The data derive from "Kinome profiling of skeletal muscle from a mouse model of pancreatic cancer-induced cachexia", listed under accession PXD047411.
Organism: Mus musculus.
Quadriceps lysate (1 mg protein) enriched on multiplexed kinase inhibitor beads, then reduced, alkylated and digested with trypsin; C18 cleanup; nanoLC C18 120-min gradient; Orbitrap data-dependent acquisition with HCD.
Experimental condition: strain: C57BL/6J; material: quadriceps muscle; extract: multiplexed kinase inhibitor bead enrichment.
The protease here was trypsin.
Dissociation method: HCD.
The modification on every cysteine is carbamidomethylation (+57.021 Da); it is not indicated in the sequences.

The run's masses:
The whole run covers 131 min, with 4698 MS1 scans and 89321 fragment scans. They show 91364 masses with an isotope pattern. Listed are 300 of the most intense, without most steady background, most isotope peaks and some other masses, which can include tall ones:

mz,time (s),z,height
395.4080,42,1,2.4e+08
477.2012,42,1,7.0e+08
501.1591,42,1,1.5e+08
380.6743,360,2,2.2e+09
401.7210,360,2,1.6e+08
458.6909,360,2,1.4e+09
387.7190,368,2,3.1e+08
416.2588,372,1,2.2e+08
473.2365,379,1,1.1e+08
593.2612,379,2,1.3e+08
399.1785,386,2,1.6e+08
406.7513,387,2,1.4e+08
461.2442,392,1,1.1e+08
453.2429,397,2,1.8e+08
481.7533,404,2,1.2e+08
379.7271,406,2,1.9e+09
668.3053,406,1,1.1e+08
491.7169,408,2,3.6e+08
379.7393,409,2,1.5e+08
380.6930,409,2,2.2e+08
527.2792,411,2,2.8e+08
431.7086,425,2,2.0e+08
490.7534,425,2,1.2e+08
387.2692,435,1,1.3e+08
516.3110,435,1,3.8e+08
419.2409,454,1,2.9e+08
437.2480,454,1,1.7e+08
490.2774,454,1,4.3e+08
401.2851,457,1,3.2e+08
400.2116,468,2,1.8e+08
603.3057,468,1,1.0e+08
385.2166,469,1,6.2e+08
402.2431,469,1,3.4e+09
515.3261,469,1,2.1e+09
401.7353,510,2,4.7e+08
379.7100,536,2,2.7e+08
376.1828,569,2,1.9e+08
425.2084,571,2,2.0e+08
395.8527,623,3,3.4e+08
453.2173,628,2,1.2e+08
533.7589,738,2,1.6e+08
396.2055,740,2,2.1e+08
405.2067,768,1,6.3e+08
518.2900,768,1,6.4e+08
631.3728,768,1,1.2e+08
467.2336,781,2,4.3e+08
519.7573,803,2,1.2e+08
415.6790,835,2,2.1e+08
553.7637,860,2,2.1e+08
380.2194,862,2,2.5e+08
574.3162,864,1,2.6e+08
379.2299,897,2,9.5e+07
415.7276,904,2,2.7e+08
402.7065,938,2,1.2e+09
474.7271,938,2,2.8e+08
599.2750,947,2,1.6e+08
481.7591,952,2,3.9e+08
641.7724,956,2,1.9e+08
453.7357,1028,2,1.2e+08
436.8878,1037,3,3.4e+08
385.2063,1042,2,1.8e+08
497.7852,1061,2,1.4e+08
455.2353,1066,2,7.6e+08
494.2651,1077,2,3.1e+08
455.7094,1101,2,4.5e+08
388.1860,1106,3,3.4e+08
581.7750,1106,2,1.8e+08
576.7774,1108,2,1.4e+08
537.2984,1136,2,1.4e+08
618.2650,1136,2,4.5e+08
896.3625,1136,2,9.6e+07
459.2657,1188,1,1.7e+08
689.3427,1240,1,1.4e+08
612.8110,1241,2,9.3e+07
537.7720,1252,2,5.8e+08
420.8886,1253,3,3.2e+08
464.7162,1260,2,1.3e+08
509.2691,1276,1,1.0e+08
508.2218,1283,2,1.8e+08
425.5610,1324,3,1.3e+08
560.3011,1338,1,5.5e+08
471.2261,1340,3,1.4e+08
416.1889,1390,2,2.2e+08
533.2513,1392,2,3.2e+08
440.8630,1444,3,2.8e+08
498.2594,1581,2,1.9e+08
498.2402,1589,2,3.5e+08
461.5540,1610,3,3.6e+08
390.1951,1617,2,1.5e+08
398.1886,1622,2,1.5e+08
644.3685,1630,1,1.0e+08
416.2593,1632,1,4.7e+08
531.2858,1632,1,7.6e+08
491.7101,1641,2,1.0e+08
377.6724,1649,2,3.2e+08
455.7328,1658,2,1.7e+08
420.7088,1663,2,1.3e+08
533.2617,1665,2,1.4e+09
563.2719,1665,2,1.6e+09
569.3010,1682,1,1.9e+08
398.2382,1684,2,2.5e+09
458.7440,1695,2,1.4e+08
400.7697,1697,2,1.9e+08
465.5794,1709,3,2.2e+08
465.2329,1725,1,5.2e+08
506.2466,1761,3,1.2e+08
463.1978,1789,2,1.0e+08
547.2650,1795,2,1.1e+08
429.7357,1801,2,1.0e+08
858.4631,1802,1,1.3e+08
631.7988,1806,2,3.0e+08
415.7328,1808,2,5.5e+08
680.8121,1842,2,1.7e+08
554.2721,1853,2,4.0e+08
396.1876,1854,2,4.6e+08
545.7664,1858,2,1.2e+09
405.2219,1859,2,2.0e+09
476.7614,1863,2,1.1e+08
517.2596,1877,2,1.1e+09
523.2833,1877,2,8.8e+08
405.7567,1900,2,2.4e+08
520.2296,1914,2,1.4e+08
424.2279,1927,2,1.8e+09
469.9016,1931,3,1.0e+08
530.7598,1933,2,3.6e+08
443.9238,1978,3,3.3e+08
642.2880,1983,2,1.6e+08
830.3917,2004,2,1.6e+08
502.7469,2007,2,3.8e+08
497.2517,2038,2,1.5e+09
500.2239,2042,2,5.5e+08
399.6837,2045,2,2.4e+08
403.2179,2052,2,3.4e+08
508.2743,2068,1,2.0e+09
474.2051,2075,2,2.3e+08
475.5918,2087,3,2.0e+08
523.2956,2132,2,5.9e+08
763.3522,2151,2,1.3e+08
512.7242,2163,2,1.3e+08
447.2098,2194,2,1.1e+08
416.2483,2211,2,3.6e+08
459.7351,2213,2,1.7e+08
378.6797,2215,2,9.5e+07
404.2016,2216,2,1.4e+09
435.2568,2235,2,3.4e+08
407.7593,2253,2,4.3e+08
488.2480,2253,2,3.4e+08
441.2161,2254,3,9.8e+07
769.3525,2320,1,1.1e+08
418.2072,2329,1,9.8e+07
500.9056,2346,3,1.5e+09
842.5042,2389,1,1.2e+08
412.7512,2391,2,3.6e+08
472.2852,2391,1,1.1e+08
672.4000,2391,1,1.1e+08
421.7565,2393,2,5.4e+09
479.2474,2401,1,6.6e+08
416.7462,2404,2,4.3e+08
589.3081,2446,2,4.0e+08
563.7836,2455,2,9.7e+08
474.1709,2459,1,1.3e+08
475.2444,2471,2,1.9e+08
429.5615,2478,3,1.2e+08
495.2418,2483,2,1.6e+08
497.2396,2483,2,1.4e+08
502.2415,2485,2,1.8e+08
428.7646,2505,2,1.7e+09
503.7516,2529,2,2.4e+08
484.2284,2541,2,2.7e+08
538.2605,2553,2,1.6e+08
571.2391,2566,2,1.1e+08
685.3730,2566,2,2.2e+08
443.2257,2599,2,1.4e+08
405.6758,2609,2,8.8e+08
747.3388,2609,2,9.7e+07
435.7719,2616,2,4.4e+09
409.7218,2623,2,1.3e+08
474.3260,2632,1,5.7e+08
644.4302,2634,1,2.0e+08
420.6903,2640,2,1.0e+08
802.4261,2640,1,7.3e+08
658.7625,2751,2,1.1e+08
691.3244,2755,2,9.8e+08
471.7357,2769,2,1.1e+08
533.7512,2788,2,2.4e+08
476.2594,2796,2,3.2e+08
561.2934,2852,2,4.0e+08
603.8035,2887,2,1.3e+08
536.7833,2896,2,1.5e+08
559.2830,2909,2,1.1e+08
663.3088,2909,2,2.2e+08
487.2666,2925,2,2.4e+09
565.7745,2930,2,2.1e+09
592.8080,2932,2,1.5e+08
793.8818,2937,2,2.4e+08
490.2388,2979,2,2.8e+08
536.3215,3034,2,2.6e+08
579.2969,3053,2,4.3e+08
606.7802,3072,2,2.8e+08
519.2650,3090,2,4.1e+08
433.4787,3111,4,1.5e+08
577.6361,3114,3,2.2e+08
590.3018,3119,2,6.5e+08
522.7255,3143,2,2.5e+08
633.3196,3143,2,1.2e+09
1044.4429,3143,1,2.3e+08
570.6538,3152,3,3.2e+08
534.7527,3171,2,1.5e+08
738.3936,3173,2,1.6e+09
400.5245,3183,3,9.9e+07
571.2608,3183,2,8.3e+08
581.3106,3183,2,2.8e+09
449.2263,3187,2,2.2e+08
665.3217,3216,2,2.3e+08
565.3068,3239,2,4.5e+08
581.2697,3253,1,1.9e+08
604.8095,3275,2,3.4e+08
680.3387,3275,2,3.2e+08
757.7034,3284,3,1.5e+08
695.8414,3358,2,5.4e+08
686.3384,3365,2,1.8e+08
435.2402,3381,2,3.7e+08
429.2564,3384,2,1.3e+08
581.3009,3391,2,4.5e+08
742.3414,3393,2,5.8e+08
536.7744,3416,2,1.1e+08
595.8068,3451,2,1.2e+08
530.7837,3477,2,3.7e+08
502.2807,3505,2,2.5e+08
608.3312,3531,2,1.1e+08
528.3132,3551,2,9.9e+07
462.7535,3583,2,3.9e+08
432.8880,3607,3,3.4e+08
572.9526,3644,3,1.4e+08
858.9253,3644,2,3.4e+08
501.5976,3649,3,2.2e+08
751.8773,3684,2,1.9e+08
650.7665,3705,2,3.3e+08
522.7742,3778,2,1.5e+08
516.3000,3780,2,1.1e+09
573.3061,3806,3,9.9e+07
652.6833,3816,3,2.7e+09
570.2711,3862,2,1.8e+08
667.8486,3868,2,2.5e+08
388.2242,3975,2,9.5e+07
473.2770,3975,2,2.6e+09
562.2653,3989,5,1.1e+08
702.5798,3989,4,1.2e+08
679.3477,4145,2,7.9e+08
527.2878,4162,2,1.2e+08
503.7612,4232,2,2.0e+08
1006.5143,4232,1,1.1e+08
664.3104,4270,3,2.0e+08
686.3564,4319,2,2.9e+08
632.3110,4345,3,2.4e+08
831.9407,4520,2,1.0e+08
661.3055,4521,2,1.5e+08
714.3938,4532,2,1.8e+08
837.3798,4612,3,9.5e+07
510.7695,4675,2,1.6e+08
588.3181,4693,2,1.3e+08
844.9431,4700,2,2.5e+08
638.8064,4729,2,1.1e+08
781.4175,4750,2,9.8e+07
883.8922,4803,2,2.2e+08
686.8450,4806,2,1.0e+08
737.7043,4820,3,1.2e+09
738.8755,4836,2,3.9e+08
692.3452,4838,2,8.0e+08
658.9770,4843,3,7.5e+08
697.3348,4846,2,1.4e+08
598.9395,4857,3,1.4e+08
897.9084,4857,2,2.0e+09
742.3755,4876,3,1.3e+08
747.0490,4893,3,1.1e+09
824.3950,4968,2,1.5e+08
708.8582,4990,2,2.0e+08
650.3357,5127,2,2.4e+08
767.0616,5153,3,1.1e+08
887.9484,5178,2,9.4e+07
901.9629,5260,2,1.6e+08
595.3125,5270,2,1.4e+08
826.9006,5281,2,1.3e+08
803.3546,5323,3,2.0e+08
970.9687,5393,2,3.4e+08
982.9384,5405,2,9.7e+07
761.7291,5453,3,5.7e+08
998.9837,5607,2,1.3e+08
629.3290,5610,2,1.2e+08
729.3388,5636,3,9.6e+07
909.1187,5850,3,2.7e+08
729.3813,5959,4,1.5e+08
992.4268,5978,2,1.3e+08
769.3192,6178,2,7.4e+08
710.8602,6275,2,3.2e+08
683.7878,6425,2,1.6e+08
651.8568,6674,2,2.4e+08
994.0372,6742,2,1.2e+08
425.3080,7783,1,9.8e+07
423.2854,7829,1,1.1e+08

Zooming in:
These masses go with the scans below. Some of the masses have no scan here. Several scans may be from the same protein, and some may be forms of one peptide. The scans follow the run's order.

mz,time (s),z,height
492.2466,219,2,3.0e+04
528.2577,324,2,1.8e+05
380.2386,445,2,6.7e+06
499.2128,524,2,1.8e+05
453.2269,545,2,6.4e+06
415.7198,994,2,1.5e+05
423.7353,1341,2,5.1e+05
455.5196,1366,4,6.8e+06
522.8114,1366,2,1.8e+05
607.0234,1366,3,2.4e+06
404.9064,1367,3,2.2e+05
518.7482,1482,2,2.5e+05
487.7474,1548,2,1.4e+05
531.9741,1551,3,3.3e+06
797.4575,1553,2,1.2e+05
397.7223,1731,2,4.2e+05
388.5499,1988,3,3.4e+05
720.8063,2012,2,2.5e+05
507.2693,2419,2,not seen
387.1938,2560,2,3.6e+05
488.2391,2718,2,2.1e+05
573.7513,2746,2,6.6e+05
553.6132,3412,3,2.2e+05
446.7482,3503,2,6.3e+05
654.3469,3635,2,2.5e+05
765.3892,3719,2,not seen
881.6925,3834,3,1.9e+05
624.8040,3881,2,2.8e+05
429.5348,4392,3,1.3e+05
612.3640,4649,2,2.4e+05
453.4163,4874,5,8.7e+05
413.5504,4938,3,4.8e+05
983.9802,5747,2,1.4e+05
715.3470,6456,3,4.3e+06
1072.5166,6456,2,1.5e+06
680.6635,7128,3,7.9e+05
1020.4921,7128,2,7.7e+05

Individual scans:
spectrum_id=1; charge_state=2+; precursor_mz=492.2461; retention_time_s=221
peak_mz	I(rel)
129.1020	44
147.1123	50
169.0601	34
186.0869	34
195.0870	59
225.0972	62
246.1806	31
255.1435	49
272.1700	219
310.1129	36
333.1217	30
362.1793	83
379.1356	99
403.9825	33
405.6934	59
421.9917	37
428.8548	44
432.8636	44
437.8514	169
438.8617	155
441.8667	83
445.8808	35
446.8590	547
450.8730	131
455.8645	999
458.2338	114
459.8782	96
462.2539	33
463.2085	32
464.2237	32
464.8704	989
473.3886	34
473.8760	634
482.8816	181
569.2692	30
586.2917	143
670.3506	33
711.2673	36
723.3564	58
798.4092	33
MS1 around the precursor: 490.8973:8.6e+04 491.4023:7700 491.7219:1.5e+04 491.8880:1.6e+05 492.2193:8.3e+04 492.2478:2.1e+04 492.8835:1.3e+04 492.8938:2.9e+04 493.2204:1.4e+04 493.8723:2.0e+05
Peptide: GQQAHSEVK
Reliability: 90%
Fragment annotation:
m/z 147.11: y1
m/z 129.10: y1-H2O
m/z 169.06: b2-NH3
m/z 186.09: b2
m/z 462.25: y4
m/z 798.41: y7
m/z 670.35: y6
m/z 246.18: y2

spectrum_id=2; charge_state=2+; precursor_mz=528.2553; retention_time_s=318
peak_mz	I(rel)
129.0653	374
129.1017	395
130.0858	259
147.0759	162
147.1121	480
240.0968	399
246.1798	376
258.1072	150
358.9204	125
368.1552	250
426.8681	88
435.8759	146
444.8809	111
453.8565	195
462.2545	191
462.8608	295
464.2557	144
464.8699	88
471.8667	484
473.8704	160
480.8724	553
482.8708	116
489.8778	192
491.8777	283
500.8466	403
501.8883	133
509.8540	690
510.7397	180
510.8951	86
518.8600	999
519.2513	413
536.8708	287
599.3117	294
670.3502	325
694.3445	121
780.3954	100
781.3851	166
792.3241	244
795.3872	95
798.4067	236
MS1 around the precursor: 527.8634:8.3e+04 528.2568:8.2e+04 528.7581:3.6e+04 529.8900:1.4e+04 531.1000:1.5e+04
Peptide: EQQAHSEVK
Reliability: 99%
Fragment annotation:
m/z 147.11: y1
m/z 519.25: p-H2O 2+
m/z 240.10: b2-H2O
m/z 129.10: y1-H2O
m/z 246.18: y2
m/z 670.35: y6
m/z 599.31: y5
m/z 130.09: y1-NH3
m/z 368.16: b3-H2O
m/z 792.32: b7-H2O
m/z 798.41: y7
m/z 462.25: y4
m/z 781.39: y7-NH3
m/z 258.11: b2
m/z 780.40: y7-H2O

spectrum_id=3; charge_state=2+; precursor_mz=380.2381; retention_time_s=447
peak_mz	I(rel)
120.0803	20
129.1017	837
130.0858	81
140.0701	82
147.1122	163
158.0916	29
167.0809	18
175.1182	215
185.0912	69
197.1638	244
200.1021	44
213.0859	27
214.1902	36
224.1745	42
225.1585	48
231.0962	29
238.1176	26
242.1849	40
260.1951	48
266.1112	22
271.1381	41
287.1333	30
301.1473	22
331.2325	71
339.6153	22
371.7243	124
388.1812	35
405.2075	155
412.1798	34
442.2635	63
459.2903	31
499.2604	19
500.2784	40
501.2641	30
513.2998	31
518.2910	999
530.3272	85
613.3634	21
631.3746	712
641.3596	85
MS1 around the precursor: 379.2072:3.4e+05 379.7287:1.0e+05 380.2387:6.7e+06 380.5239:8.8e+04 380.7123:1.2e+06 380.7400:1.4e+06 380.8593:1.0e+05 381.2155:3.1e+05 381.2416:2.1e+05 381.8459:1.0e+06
Peptide: KTAQAIK
Reliability: 99%
Fragment annotation:
m/z 129.10: y1-H2O
m/z 631.37: y6
m/z 147.11: y1
m/z 371.72: p-NH3 2+
m/z 530.33: y5
m/z 130.09: y1-NH3
m/z 331.23: y3
m/z 442.26: y4-NH3
m/z 260.20: y2
m/z 271.14: internal AQA
m/z 242.18: y2-H2O
m/z 500.28: b5
m/z 513.30: y5-NH3
m/z 459.29: y4
m/z 301.15: internal TAQ
m/z 613.36: b6

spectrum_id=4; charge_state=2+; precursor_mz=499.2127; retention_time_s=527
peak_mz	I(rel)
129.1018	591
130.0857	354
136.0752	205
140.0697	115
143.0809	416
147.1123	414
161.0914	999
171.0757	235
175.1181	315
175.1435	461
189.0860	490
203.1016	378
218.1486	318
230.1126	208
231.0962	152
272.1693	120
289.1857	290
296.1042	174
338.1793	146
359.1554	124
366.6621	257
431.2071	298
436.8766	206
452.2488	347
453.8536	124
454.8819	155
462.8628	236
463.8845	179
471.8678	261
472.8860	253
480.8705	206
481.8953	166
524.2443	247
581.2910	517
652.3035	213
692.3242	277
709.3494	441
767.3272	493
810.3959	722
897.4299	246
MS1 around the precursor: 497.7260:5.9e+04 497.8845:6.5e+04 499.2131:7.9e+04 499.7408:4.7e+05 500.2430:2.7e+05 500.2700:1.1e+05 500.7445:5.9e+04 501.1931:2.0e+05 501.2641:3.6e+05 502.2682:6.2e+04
Peptide: TEDQGEYR
Reliability: 99%
Fragment annotation:
m/z 767.33: y6
m/z 203.10: a2
m/z 175.12: y1
m/z 524.24: y4
m/z 652.30: y5
m/z 136.08: immonium Y
m/z 231.10: b2
m/z 338.18: y2
Further peaks fit a co-eluting peptide: TSTQEYAAK [z=2] - y1 147.11, b2 189.09, y2 218.15, y3 289.19, y4 452.25, y5 581.29, y6 709.35, y7 810.40, y8 897.43

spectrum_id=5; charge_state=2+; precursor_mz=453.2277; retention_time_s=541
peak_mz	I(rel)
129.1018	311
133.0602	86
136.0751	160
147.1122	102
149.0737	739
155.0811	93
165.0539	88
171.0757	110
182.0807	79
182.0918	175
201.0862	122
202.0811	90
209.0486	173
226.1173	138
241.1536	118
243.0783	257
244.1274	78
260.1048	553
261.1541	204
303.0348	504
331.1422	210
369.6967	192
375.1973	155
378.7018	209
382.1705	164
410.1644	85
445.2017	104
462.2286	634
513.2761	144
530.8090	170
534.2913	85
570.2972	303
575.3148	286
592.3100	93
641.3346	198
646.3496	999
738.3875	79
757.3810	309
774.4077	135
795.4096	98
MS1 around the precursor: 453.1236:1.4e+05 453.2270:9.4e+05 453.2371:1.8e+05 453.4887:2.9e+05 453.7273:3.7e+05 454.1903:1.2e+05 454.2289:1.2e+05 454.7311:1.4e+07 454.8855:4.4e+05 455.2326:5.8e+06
Peptide: MQAISNNK
Reliability: 99%
Fragment annotation:
m/z 646.35: y6
m/z 462.23: y4
m/z 260.10: b2
m/z 129.10: y1-H2O
m/z 757.38: y7-NH3
m/z 575.31: y5
m/z 243.08: b2-NH3
m/z 331.14: b3
m/z 378.70: y7-H2O 2+
m/z 261.15: y2
m/z 375.20: y3
m/z 774.41: y7
m/z 445.20: y4-NH3
m/z 147.11: y1
m/z 202.08: internal SN
m/z 244.13: y2-NH3

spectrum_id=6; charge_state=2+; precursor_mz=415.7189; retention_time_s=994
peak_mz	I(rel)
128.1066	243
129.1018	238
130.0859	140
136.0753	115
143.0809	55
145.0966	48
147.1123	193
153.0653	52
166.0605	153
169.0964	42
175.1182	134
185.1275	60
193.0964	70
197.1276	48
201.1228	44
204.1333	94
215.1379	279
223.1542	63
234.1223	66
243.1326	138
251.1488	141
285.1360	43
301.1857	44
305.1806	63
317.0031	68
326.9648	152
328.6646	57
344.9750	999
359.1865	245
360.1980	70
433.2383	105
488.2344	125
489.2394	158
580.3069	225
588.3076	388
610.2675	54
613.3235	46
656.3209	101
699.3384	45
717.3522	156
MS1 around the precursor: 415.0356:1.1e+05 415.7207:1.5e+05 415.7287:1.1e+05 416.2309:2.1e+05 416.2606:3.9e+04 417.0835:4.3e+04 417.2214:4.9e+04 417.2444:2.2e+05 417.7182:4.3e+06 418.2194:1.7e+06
Peptide: LEVEQGR
Reliability: 99%
Fragment annotation:
m/z 588.31: y5
m/z 215.14: a2
m/z 489.24: y4
m/z 717.35: y6
m/z 243.13: b2
m/z 175.12: y1
m/z 656.32: b6
m/z 360.20: y3
m/z 699.34: y6-H2O

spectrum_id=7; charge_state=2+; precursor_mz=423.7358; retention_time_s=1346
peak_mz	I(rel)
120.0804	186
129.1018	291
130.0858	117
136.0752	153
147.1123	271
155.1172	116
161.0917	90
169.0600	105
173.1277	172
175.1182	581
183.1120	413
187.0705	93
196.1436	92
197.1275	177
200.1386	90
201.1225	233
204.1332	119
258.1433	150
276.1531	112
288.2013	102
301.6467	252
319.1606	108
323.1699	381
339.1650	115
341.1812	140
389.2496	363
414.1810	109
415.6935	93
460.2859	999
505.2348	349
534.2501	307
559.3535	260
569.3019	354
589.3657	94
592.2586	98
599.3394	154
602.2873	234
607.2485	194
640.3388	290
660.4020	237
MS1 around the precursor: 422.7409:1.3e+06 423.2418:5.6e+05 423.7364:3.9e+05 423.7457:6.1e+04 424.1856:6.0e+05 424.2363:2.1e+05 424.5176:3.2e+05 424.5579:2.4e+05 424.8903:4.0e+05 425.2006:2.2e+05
Peptide: EGTVATLR
Reliability: 99%
Fragment annotation:
m/z 460.29: y4
m/z 175.12: y1
m/z 389.25: y3
m/z 559.35: y5
m/z 660.40: y6
m/z 258.14: internal GTV
m/z 169.06: b2-H2O
m/z 288.20: y2
m/z 187.07: b2

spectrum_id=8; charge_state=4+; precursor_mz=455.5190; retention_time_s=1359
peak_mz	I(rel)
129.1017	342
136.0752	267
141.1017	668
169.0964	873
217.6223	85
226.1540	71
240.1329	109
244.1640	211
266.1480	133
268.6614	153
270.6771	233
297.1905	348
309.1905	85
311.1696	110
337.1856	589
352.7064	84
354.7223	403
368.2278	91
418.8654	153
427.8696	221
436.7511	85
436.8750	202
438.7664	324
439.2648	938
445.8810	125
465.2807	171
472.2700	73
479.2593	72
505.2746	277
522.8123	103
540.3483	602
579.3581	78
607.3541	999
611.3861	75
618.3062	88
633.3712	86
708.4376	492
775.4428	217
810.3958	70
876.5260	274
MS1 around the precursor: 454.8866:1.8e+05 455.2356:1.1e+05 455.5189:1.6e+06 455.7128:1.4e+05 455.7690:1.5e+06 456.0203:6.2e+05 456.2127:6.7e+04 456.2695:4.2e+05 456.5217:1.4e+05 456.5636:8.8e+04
Peptide: KPAAAPAPAPAPAPAPAKPK
Reliability: 99%
Fragment annotation:
m/z 607.35: b7
m/z 439.26: b5
m/z 169.10: internal PA
m/z 141.10: internal PA-CO
m/z 540.35: y5
m/z 337.19: internal APAP
m/z 708.44: y7
m/z 354.72: y7 2+
m/z 297.19: b3
m/z 129.10: y1-H2O
m/z 438.77: y9 2+
m/z 505.27: internal PAPAPA
m/z 876.53: y9
m/z 270.68: y5 2+
m/z 775.44: b9
m/z 244.16: y2
m/z 465.28: internal PAPAK
m/z 268.66: b6 2+
m/z 266.15: internal PAP
m/z 311.17: internal PAAA
m/z 240.13: internal PAA
m/z 522.81: y11 2+
m/z 368.23: b4
m/z 436.75: b10 2+
m/z 352.71: b8 2+
m/z 579.36: a7
m/z 611.39: y6
m/z 472.27: b11 2+
m/z 479.26: internal PAAAPA
m/z 226.15: b2

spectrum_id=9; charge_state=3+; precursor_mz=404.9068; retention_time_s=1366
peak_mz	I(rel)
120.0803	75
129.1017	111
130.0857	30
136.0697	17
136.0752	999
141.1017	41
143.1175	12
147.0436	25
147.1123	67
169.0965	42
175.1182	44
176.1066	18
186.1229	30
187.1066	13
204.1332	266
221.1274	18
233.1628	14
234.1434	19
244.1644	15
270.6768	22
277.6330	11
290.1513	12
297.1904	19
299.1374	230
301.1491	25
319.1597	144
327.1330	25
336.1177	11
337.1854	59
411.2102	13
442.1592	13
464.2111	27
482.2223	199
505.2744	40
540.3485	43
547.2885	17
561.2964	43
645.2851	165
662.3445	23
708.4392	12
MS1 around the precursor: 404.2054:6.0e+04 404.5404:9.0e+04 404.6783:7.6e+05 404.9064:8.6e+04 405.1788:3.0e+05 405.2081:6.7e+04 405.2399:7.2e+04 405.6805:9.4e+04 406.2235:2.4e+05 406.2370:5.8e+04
Against scan 8, the neutral mass is about 606.35 Da lighter. The two peak together, so the shorter may have broken off the longer in the ion source. Shared peaks include that scan's y2, y5, y5 2+ and y7. Moved by the same mass: scan 8's b9 to 169.10 (b2 here).
Peptide: PAPAPAPAPAKPK
Reliability: 80%
Fragment annotation:
m/z 129.10: y1-H2O
m/z 147.11: y1
m/z 337.19: b4
m/z 540.35: y5
m/z 169.10: b2
m/z 141.10: a2
m/z 505.27: b6
m/z 130.09: y1-NH3
m/z 270.68: y5 2+
m/z 244.16: y2
m/z 708.44: y7

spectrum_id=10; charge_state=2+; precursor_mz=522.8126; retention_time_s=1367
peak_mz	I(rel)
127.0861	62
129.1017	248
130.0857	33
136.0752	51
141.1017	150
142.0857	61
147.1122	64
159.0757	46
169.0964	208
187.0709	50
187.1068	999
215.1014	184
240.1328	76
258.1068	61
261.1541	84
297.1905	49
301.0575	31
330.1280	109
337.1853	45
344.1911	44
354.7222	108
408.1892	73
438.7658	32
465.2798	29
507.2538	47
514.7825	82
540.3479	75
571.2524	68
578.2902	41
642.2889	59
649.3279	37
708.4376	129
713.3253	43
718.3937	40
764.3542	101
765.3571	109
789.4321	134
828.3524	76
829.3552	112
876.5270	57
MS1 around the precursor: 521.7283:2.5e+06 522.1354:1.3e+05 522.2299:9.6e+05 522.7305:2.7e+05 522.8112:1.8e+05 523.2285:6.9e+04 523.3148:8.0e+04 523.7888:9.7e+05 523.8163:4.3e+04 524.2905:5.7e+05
Relative to scan 8, this peptide measures about 774.44 Da lighter. The two peak together, so the shorter may have broken off the longer in the ion source. Shared peaks include scan 8's y5, y7, y7 2+, y9 and y9 2+.
Peptide: PAPAPAPAKPK
Reliability: 65%
Fragment annotation:
m/z 129.10: y1-H2O
m/z 169.10: b2
m/z 141.10: a2
m/z 708.44: y7
m/z 354.72: y7 2+
m/z 240.13: internal APA
m/z 540.35: y5
m/z 147.11: y1
m/z 876.53: y9
m/z 297.19: internal PAK
m/z 337.19: b4
m/z 130.09: y1-NH3
m/z 438.77: y9 2+
m/z 465.28: internal PAPAK

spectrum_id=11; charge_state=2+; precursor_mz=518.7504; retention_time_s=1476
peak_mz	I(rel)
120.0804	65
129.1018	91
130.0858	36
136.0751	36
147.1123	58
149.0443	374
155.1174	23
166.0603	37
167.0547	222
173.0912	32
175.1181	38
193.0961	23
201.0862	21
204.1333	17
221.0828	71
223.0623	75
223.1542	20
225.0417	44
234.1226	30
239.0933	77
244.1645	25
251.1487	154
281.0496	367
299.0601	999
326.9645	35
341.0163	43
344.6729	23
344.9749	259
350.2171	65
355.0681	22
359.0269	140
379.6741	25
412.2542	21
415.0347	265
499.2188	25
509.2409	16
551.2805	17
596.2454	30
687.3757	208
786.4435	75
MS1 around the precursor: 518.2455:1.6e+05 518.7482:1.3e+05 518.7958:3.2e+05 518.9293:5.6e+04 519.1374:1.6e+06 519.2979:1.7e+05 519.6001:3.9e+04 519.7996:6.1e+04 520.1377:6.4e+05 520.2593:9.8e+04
Peptide: EEQASLMTK
Reliability: 60%
Other contenders: EAFHEFQK via the M+1 peak 20%
The evidence is split between these peptides.
Fragment annotation (first sequence):
m/z 129.10: y1-H2O
m/z 147.11: y1
m/z 130.09: y1-NH3

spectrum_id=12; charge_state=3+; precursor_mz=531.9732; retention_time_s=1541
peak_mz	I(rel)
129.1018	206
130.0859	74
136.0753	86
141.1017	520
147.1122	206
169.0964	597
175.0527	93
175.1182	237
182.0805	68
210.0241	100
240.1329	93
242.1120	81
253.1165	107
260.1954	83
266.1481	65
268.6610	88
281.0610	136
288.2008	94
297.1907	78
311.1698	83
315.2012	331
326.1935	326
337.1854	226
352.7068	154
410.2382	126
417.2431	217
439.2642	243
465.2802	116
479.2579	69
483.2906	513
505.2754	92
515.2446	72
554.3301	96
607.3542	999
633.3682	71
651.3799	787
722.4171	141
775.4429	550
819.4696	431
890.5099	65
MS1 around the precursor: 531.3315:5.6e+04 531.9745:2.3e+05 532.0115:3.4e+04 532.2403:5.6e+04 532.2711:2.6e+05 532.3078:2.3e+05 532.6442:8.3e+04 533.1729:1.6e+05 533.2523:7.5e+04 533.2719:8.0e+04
Relative to scan 8, the neutral mass is about 225.15 Da lighter. The peaks in common include scan 8's b3, b5, b6 2+, b7, b8 2+ and b9. Shifted by that mass, divided by the ion's charge: that scan's y5 to 315.20 (y3 here), y7 to 483.29 (y5 here), y9 to 651.38 (y7 here), y9 2+ to 326.19 (y7 2+ here), y11 2+ to 410.24 (y9 2+ here).
Peptide: KPAAAPAPAPAPAPAPAK
Reliability: 99%
Fragment annotation:
m/z 607.35: b7
m/z 651.38: y7
m/z 169.10: internal PA
m/z 775.44: b9
m/z 141.10: internal PA-CO
m/z 483.29: y5
m/z 819.47: y9
m/z 315.20: y3
m/z 326.19: y7 2+
m/z 439.26: b5
m/z 337.19: internal APAP
m/z 147.11: y1
m/z 129.10: y1-H2O
m/z 352.71: b8 2+
m/z 722.42: y8
m/z 410.24: y9 2+
m/z 554.33: y6
m/z 240.13: internal PAA
m/z 505.28: internal PAPAPA
m/z 268.66: b6 2+
m/z 311.17: internal PAAA
m/z 297.19: b3
m/z 130.09: y1-NH3
m/z 479.26: internal PAAAPA
m/z 266.15: internal PAP
m/z 890.51: y10

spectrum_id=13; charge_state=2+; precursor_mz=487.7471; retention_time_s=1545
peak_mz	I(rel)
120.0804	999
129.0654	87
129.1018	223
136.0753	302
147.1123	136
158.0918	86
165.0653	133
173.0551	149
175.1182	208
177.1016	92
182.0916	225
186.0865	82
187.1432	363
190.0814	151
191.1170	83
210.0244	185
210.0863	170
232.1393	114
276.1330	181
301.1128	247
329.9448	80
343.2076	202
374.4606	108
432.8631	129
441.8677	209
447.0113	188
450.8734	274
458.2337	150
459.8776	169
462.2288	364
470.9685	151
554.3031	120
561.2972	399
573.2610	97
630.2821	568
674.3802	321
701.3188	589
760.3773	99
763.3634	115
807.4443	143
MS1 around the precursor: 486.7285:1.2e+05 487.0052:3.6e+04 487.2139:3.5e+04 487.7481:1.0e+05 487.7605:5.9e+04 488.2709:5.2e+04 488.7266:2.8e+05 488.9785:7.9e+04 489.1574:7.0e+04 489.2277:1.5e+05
Peptide: DGQLVTEGR
Reliability: 99%
Fragment annotation:
m/z 561.30: y5
m/z 462.23: y4
m/z 674.38: y6
m/z 301.11: b3
m/z 175.12: y1
m/z 173.06: b2
m/z 232.14: y2
m/z 158.09: y1-NH3

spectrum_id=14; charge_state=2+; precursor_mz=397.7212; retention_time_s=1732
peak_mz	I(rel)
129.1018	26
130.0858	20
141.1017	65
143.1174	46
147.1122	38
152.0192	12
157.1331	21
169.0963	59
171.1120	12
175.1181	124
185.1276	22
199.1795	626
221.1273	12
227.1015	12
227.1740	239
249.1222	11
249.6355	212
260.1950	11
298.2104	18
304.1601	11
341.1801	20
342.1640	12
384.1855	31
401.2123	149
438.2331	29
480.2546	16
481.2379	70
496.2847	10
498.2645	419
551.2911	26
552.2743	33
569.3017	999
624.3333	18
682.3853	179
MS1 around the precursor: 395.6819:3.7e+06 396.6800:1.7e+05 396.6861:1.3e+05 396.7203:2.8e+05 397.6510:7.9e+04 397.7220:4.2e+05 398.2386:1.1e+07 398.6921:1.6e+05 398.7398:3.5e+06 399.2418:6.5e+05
Peptide: unknown

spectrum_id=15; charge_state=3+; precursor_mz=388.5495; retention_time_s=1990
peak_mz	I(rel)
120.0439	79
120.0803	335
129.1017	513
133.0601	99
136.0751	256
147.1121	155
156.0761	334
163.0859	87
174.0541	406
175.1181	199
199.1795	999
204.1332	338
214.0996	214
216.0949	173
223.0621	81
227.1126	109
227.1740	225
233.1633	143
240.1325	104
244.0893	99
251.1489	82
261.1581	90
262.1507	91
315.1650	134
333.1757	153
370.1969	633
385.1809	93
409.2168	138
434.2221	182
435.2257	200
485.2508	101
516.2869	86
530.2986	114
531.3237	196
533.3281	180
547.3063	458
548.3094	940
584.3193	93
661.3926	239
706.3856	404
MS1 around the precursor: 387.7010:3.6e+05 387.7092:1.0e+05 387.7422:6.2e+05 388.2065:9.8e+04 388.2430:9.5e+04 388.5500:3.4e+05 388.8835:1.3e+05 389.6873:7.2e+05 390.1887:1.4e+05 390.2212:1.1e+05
Peptide: VTEKPSIFSR
Reliability: 70%
Fragment annotation:
m/z 706.39: y6
m/z 120.08: immonium F
m/z 175.12: y1
m/z 409.22: y3
m/z 262.15: y2

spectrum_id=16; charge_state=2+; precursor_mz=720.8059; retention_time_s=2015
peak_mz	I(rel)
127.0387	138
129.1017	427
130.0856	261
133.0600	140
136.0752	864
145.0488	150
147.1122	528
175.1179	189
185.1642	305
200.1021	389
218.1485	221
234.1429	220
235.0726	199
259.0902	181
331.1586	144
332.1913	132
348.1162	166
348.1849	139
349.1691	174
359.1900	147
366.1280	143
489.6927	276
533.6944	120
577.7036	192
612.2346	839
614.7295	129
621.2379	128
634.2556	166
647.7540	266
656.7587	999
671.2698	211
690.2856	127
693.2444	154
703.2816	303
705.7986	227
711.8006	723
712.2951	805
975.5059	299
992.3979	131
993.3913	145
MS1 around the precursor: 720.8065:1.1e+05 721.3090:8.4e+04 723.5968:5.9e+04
Peptide: VLGNPSNEEMNAK with a calcium ion in place of two protons (+37.947 Da) (unlocalised)
Reliability: 40%
Fragment annotation:
m/z 712.30: p-NH3 2+
m/z 711.80: p-H2O 2+
m/z 147.11: y1
m/z 129.10: y1-H2O
m/z 185.16: a2
m/z 130.09: y1-NH3
m/z 218.15: y2
m/z 671.27: y12 2+
m/z 577.70: y10-NH3 2+
m/z 332.19: y3
m/z 614.73: y11 2+

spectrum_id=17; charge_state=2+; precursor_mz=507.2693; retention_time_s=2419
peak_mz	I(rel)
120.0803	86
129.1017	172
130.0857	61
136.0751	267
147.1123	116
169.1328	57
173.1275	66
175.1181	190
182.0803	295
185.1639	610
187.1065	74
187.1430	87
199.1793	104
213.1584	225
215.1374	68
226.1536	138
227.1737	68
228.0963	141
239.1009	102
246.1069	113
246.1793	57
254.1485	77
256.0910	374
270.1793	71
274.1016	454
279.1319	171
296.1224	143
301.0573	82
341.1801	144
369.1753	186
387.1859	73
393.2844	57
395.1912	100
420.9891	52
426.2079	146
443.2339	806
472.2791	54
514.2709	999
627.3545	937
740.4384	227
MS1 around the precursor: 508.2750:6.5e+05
Peptide: DGTLLAPGNR
Reliability: 99%
Fragment annotation:
m/z 514.27: y5
m/z 627.35: y6
m/z 443.23: y4
m/z 274.10: b3
m/z 256.09: b3-H2O
m/z 740.44: y7
m/z 175.12: y1
m/z 369.18: b4-H2O
m/z 426.21: y4-NH3
m/z 246.11: a3
m/z 199.18: internal LL-CO
m/z 187.14: internal TL-CO
m/z 387.19: b4
m/z 215.14: internal TL
m/z 227.17: internal LL

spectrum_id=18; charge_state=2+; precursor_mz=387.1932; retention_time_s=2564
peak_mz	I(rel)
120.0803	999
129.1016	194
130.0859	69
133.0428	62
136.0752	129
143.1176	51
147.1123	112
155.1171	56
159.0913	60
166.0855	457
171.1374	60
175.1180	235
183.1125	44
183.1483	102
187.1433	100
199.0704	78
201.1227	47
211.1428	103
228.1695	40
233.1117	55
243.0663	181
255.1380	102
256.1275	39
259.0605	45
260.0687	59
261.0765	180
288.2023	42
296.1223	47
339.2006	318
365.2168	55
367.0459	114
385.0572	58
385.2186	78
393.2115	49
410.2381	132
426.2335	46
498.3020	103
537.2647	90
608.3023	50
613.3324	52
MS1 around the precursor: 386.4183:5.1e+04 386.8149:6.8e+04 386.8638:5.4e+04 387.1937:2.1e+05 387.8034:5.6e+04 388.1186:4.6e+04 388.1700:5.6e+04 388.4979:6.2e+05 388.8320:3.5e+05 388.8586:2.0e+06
Peptide: unassigned

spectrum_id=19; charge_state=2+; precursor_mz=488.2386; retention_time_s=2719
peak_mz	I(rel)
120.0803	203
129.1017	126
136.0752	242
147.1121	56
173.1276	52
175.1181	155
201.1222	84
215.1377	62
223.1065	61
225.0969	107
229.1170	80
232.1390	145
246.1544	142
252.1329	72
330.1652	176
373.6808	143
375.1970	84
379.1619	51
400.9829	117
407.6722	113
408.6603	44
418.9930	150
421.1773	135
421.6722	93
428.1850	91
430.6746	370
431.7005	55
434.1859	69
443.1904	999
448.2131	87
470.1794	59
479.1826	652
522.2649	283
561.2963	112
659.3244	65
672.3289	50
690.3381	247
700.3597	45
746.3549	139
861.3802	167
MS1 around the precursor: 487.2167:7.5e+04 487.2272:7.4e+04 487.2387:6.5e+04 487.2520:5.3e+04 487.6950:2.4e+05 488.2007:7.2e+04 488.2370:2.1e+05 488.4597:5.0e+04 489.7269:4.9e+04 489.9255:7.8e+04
Peptide: DGIELTDGR
Reliability: 90%
Fragment annotation:
m/z 690.34: y6
m/z 175.12: y1
m/z 232.14: y2
m/z 561.30: y5
m/z 448.21: y4
m/z 672.33: y6-H2O

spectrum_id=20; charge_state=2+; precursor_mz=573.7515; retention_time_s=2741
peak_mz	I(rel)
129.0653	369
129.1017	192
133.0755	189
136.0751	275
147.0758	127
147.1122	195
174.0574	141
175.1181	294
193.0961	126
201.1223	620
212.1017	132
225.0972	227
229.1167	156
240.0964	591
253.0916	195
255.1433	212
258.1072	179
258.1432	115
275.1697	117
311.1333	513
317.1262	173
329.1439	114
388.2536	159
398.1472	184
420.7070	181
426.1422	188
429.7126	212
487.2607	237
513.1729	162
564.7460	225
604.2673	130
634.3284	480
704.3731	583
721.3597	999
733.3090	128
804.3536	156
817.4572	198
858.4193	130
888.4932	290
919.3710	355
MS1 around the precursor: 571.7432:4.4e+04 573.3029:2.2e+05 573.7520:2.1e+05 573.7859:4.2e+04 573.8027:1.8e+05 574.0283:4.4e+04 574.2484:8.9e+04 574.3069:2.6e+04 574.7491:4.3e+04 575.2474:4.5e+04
Peptide: (ac)-MDHSFSGAPR
Reliability: 99%
Fragment annotation:
m/z 721.36: y7
m/z 634.33: y6
m/z 175.12: y1
m/z 487.26: y5
m/z 564.75: p-H2O 2+
m/z 429.71: y8 2+
m/z 255.14: y2-NH3
m/z 426.14: b3
m/z 398.15: a3
m/z 420.71: y8-H2O 2+
m/z 513.17: b4
m/z 174.06: b1
m/z 858.42: y8

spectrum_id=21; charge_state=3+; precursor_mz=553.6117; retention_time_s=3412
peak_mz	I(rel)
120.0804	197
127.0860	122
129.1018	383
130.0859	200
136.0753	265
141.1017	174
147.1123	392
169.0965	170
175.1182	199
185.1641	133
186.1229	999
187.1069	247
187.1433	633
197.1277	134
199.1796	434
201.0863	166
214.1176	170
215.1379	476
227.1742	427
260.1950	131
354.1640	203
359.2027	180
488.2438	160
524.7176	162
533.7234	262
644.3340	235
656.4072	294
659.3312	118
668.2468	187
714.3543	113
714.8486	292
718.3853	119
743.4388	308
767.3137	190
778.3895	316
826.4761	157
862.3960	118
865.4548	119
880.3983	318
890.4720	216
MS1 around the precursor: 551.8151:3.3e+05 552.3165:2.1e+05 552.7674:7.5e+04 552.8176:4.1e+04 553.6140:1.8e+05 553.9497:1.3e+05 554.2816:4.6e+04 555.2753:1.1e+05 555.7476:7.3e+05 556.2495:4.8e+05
Peptide: NVQDISHFHSSFLK
Reliability: 90%
Fragment annotation:
m/z 186.12: a2
m/z 147.11: y1
m/z 129.10: y1-H2O
m/z 714.85: y12-NH3 2+
m/z 130.09: y1-NH3
m/z 120.08: immonium F
m/z 214.12: b2
m/z 260.20: y2
m/z 718.39: y6
m/z 865.45: y7
m/z 659.33: y11 2+
m/z 714.35: y12-H2O 2+

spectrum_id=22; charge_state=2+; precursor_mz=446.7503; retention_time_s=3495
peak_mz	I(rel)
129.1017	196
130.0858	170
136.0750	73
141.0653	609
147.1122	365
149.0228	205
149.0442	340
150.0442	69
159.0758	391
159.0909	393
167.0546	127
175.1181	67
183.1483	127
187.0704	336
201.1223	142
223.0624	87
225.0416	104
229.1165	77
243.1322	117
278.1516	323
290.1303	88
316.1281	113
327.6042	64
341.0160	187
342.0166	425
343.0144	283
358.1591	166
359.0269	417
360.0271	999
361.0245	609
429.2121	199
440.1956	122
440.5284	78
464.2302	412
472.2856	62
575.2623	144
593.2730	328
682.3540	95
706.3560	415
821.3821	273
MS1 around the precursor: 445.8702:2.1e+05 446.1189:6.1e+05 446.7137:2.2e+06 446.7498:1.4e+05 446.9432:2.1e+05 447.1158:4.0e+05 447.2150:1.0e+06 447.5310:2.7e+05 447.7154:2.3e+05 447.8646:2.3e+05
Peptide: PIVSWYK
Reliability: 30%
Fragment annotation:
m/z 159.09: immonium W
m/z 147.11: y1
m/z 129.10: y1-H2O
m/z 130.09: y1-NH3
m/z 183.15: a2
m/z 682.35: y5
m/z 136.08: immonium Y

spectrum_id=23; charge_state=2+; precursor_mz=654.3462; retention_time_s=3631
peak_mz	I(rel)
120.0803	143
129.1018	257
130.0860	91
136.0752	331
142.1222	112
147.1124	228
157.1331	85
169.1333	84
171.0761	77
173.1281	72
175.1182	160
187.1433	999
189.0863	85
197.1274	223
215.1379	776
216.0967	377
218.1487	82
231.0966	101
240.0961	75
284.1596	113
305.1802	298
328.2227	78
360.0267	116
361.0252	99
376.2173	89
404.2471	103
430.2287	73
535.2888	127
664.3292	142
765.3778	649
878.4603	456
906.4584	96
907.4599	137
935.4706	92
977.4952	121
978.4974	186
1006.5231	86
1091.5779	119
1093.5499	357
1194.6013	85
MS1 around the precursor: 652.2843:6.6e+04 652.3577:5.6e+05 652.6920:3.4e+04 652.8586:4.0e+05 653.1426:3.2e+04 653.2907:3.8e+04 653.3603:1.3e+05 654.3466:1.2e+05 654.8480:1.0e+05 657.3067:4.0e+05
Peptide: LTSQITEMVSAK
Reliability: 99%
Fragment annotation:
m/z 187.14: a2
m/z 215.14: b2
m/z 765.38: y7
m/z 878.46: y8
m/z 216.10: internal SQ
m/z 1093.55: y10
m/z 305.18: y3
m/z 129.10: y1-H2O
m/z 147.11: y1
m/z 197.13: b2-H2O
m/z 664.33: y6
m/z 535.29: y5
m/z 284.16: b3-H2O
m/z 404.25: y4
m/z 231.10: internal TE
m/z 130.09: y1-NH3
m/z 1006.52: y9
m/z 189.09: internal TS
m/z 1194.60: y11
m/z 218.15: y2
m/z 171.08: internal TS-H2O
m/z 430.23: b4

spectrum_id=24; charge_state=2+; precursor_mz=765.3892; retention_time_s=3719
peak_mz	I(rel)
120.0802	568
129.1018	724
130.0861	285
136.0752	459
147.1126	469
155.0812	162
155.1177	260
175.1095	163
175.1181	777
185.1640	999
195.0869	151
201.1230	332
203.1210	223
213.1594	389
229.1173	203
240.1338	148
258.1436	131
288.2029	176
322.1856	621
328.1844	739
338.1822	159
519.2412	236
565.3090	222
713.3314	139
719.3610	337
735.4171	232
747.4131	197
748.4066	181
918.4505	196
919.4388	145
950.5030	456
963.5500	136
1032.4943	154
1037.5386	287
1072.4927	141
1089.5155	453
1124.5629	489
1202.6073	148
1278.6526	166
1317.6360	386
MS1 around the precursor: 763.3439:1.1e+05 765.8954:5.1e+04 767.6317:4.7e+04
Peptide: VIDLGNAQSLDQEK
Reliability: 99%
Fragment annotation:
m/z 185.16: a2
m/z 328.18: b3
m/z 129.10: y1-H2O
m/z 147.11: y1
m/z 1089.52: y10
m/z 213.16: b2
m/z 1317.64: y12
m/z 719.36: y6
m/z 130.09: y1-NH3
m/z 519.24: y4
m/z 918.45: y8
m/z 1032.49: y9
m/z 1202.61: y11
m/z 1072.49: y10-NH3
m/z 258.14: y2-H2O

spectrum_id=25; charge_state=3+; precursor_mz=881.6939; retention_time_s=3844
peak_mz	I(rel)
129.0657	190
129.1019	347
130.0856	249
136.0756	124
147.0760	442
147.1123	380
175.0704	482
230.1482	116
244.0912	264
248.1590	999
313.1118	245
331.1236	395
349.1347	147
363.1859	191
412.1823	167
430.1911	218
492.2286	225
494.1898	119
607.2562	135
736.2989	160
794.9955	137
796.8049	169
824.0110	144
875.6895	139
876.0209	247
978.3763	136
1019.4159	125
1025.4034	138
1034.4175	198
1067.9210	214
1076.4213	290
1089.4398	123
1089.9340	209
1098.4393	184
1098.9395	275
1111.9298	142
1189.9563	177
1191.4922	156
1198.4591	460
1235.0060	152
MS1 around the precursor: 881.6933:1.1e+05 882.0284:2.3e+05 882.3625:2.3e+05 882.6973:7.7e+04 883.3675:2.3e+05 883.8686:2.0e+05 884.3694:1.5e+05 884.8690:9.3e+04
Peptide: SSSSVQLMESSESTNTTIEDEDTK with a calcium ion in place of two protons (+37.947 Da) (unlocalised)
Reliability: 40%
Fragment annotation:
m/z 248.16: y2
m/z 175.07: b2
m/z 147.08: a2
m/z 331.12: b4-H2O
m/z 147.11: y1
m/z 129.10: y1-H2O
m/z 1098.94: y19 2+ M+1
m/z 244.09: b3-H2O
m/z 130.09: y1-NH3
m/z 876.02: p-NH3 3+
m/z 492.23: y4
m/z 430.19: b5-H2O
m/z 1089.93: y19-NH3 2+
m/z 1034.42: y18 2+
m/z 363.19: y3
m/z 1098.44: y19 2+
m/z 736.30: y6
m/z 1191.49: y21 2+
m/z 1235.01: y22 2+
m/z 349.13: b4
m/z 875.69: p-H2O 3+
m/z 1025.40: y18-H2O 2+
m/z 607.26: y5
m/z 1089.44: y19-H2O 2+
m/z 230.15: y2-H2O

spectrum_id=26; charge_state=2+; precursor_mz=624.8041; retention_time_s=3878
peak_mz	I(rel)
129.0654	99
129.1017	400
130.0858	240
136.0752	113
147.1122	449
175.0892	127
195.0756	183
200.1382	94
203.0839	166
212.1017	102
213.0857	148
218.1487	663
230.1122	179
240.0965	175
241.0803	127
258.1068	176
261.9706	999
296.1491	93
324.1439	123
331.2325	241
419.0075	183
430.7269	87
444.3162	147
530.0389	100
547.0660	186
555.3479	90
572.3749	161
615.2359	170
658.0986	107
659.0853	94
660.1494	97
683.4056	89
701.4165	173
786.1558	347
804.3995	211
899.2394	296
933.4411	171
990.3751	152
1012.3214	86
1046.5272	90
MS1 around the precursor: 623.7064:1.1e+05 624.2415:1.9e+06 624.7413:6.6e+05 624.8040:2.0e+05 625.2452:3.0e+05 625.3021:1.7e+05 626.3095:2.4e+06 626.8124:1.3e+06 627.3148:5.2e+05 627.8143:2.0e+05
Peptide: MALEGQMAELR
Reliability: 90%
Fragment annotation:
m/z 804.40: y7
m/z 933.44: y8
m/z 203.08: b2
m/z 175.09: a2
m/z 1046.53: y9

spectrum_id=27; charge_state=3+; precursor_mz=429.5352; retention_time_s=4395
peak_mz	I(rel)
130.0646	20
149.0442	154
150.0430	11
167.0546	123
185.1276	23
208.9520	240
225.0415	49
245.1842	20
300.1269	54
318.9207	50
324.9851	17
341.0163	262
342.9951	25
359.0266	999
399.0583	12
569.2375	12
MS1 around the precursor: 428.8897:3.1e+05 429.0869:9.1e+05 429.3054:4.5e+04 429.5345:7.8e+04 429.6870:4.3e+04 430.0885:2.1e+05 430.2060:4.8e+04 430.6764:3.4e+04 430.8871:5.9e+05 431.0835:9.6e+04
Peptide: not identified

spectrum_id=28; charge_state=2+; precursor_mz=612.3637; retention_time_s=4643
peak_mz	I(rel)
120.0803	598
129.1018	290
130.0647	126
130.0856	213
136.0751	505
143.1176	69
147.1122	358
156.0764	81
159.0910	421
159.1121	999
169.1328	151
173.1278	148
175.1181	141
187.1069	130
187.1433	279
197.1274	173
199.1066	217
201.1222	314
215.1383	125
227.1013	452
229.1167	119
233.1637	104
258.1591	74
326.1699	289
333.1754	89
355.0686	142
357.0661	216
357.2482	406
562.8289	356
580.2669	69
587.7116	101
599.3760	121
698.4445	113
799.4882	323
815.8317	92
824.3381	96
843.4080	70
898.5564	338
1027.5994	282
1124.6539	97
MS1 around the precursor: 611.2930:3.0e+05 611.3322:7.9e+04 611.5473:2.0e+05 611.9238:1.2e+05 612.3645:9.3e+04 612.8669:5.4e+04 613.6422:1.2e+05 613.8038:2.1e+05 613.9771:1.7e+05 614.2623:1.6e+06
Peptide: VPEVTVLEPLK
Reliability: 99%
Fragment annotation:
m/z 357.25: y3
m/z 147.11: y1
m/z 562.83: y10 2+
m/z 898.56: y8
m/z 799.49: y7
m/z 129.10: y1-H2O
m/z 326.17: b3
m/z 1027.60: y9
m/z 130.09: y1-NH3
m/z 197.13: b2
m/z 169.13: a2
m/z 599.38: y5
m/z 698.44: y6
m/z 1124.65: y10

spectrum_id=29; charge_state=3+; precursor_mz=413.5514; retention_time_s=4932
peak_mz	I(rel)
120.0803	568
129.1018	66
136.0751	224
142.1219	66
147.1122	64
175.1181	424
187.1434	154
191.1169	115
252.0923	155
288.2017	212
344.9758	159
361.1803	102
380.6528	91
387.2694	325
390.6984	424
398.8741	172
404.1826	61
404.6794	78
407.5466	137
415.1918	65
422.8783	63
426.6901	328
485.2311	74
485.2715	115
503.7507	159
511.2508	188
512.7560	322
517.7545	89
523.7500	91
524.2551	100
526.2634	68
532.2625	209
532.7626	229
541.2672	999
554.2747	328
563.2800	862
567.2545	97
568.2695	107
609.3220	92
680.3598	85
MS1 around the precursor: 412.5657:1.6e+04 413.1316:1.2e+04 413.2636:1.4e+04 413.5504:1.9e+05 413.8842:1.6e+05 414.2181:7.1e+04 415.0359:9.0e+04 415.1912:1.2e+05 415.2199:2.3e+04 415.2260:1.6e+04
Peptide: ITLSQVGDVLR + a potassium ion in place of a proton (+37.956 Da) (site open)
Reliability: 90%
Fragment annotation:
m/z 563.28: y10 2+
m/z 175.12: y1
m/z 554.27: y10-H2O 2+
m/z 387.27: y3
m/z 512.76: y9 2+
m/z 288.20: y2
m/z 503.75: y9-H2O 2+
m/z 187.14: a2
m/z 407.55: p-H2O 3+

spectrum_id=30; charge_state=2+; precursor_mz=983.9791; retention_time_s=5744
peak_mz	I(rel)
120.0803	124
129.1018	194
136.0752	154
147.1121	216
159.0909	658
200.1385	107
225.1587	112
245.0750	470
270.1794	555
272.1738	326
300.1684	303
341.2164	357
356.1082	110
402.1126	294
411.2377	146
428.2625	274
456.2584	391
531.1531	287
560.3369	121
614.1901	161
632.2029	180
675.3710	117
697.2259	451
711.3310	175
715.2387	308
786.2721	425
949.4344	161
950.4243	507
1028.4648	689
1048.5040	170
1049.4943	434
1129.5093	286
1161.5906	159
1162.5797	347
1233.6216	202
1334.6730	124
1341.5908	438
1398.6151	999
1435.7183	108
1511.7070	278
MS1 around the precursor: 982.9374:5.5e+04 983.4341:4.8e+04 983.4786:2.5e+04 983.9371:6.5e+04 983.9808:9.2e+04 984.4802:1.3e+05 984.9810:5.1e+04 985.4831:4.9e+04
Peptide: GVLWIGPDTPGYTMASSSK
Reliability: 90%
Fragment annotation:
m/z 1398.62: y14
m/z 1028.46: y10
m/z 159.09: immonium W
m/z 270.18: b3
m/z 1341.59: y13
m/z 456.26: b4
m/z 272.17: internal LW-CO
m/z 300.17: internal LW
m/z 1129.51: y11
m/z 1511.71: y15
m/z 428.26: a4
m/z 147.11: y1
m/z 129.10: a2
m/z 711.33: y7
m/z 136.08: immonium Y

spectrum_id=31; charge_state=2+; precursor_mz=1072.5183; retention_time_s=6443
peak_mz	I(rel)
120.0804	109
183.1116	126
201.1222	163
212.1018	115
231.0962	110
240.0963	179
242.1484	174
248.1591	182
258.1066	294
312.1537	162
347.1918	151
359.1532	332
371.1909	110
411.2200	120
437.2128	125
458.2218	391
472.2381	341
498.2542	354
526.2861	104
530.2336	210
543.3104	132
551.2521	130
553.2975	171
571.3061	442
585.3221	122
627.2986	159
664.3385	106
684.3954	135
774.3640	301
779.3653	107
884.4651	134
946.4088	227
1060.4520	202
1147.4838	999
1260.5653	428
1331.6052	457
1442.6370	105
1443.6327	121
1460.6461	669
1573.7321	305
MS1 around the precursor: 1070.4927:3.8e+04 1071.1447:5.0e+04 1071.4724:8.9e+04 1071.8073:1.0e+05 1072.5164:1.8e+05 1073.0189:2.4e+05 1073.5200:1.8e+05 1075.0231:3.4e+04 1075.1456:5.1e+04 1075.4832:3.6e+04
Peptide: VTEQLIEAISNGDFESYTK
Reliability: 99%
Fragment annotation:
m/z 1147.48: y10
m/z 1460.65: y13
m/z 1331.61: y12
m/z 571.31: b5
m/z 1260.57: y11
m/z 458.22: b4
m/z 498.25: y4
m/z 472.24: internal TEQL
m/z 359.15: internal TEQ
m/z 1573.73: y14
m/z 774.36: y6
m/z 258.11: internal EQ
m/z 946.41: y8
m/z 1060.45: y9
m/z 248.16: y2
m/z 240.10: internal EQ-H2O
m/z 242.15: internal QL
m/z 553.30: b5-H2O
m/z 201.12: b2
m/z 312.15: b3-H2O
m/z 627.30: y5
m/z 684.40: b6
m/z 884.47: b8
m/z 543.31: a5
m/z 183.11: b2-H2O
m/z 1443.63: y13-H2O M+1
m/z 411.22: y3
m/z 231.10: internal TE
m/z 371.19: internal EQL
m/z 120.08: immonium F
m/z 1442.64: y13-H2O

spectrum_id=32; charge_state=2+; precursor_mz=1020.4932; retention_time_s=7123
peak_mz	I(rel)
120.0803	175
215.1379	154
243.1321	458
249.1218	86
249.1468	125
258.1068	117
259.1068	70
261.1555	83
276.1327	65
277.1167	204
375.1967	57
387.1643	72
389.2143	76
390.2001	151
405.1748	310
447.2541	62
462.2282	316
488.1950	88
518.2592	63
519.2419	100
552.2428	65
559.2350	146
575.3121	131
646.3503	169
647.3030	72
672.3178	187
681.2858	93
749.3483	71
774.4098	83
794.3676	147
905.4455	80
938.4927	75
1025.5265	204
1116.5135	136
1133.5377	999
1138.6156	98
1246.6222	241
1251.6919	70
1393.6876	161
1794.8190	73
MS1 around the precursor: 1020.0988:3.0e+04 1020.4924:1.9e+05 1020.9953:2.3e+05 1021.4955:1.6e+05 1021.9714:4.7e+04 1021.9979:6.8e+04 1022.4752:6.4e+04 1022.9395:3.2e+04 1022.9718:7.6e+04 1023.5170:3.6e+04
Relative to scan 5, this peptide measures about 1134.53 Da heavier. Recurring here: scan 5's y2, y3, y4, y5, y6 and y7.
Peptide: IEFEQFLPMMQAISNNK
Reliability: 99%
Fragment annotation:
m/z 1133.54: y10
m/z 243.13: b2
m/z 462.23: y4
m/z 405.17: internal FEQ
m/z 1246.62: y11
m/z 277.12: internal EF
m/z 672.32: internal PMMQAI
m/z 120.08: immonium F
m/z 646.35: y6
m/z 1393.69: y12
m/z 215.14: a2
m/z 390.20: b3
m/z 794.37: b6
m/z 559.24: internal PMMQA
m/z 1116.51: y10-NH3
m/z 575.31: y5
m/z 258.11: internal EQ
m/z 519.24: b4
m/z 488.20: internal PMMQ
m/z 249.12: internal EF-CO
m/z 774.41: y7
m/z 261.16: y2
m/z 905.45: y8
m/z 389.21: internal QFL
m/z 387.16: internal FEQ-H2O
m/z 647.30: b5
m/z 259.11: internal EF-H2O
m/z 276.13: internal QF
m/z 552.24: internal FEQF
m/z 518.26: internal EQFL
m/z 375.20: y3

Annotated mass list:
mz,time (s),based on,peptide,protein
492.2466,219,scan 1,GQQAHSEVK,Obscn
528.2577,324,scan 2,EQQAHSEVK,Obscn
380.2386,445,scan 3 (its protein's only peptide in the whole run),KTAQAIK,Large ribosomal subunit protein uL22 (Q9DAS6) (rests on one peptide)
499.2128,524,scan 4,TEDQGEYR,Obscn
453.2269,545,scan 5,MQAISNNK,Myl1
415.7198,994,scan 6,LEVEQGR,a variant or close relative of Obscn
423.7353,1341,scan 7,EGTVATLR,Obscn
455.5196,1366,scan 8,KPAAAPAPAPAPAPAPAKPK,Myl1
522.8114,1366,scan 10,PAPAPAPAKPK (uncertain),"Myl1, if the peptide is right"
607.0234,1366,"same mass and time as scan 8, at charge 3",KPAAAPAPAPAPAPAPAKPK,Myl1
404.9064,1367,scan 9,PAPAPAPAPAKPK (uncertain),"Myl1, if the peptide is right"
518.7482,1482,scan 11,EEQASLMTK (uncertain),"Obscn, if the peptide is right"
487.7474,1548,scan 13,DGQLVTEGR,Obscn
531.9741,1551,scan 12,KPAAAPAPAPAPAPAPAK,Myl1
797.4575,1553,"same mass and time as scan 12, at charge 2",KPAAAPAPAPAPAPAPAK,Myl1
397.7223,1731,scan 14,unlabelled,-
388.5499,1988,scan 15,VTEKPSIFSR (uncertain),"Obscn, if the peptide is right"
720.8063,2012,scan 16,VLGNPSNEEMNAK with a calcium ion in place of two protons (+37.947 Da) (unlocalised) (only a guess),"Myl1, if the peptide is right"
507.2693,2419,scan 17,DGTLLAPGNR,Obscn
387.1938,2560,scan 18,unlabelled,-
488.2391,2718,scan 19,DGIELTDGR,Obscn
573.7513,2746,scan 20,(ac)-MDHSFSGAPR,Obscn
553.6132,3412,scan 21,NVQDISHFHSSFLK,Obscn
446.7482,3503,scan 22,PIVSWYK (only a guess),"Obscn, if the peptide is right"
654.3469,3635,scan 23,LTSQITEMVSAK,Obscn
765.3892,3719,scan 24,VIDLGNAQSLDQEK,Obscn
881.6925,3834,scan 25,"SSSSVQLMESSESTNTTIEDEDTK plus a calcium ion in place of two protons (+37.947 Da), site not determined (only a guess)","a variant or close relative of Camk2a, if the peptide is right"
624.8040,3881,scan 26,MALEGQMAELR,Obscn
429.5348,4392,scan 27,unlabelled,-
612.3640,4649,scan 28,VPEVTVLEPLK,Obscn
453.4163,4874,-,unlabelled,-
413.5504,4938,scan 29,"ITLSQVGDVLR plus a potassium ion in place of a proton (+37.956 Da), site not determined",Myl1
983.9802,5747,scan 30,GVLWIGPDTPGYTMASSSK,Obscn
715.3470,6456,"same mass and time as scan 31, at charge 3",VTEQLIEAISNGDFESYTK,Camk2a
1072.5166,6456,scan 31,VTEQLIEAISNGDFESYTK,Camk2a
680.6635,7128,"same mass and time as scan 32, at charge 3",IEFEQFLPMMQAISNNK,Myl1
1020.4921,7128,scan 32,IEFEQFLPMMQAISNNK,Myl1

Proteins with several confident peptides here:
- Scans 1, 2, 4, 6, 7, 13, 17, 19, 20, 21, 23, 24, 26, 28 and 30: 15 peptides of Obscurin (Obscn, A2AAJ9) or of its close relatives. Scans 11, 15 and 22 may belong here too.
- Scans 5, 8, 12, 29 and 32: 5 peptides of Myosin light chain 1/3, skeletal muscle isoform (Myl1, P05977). These scans cover residues 9-28, 64-74 and 102-118 of its 188 residues. Scans 9, 10 and 16 may belong here too.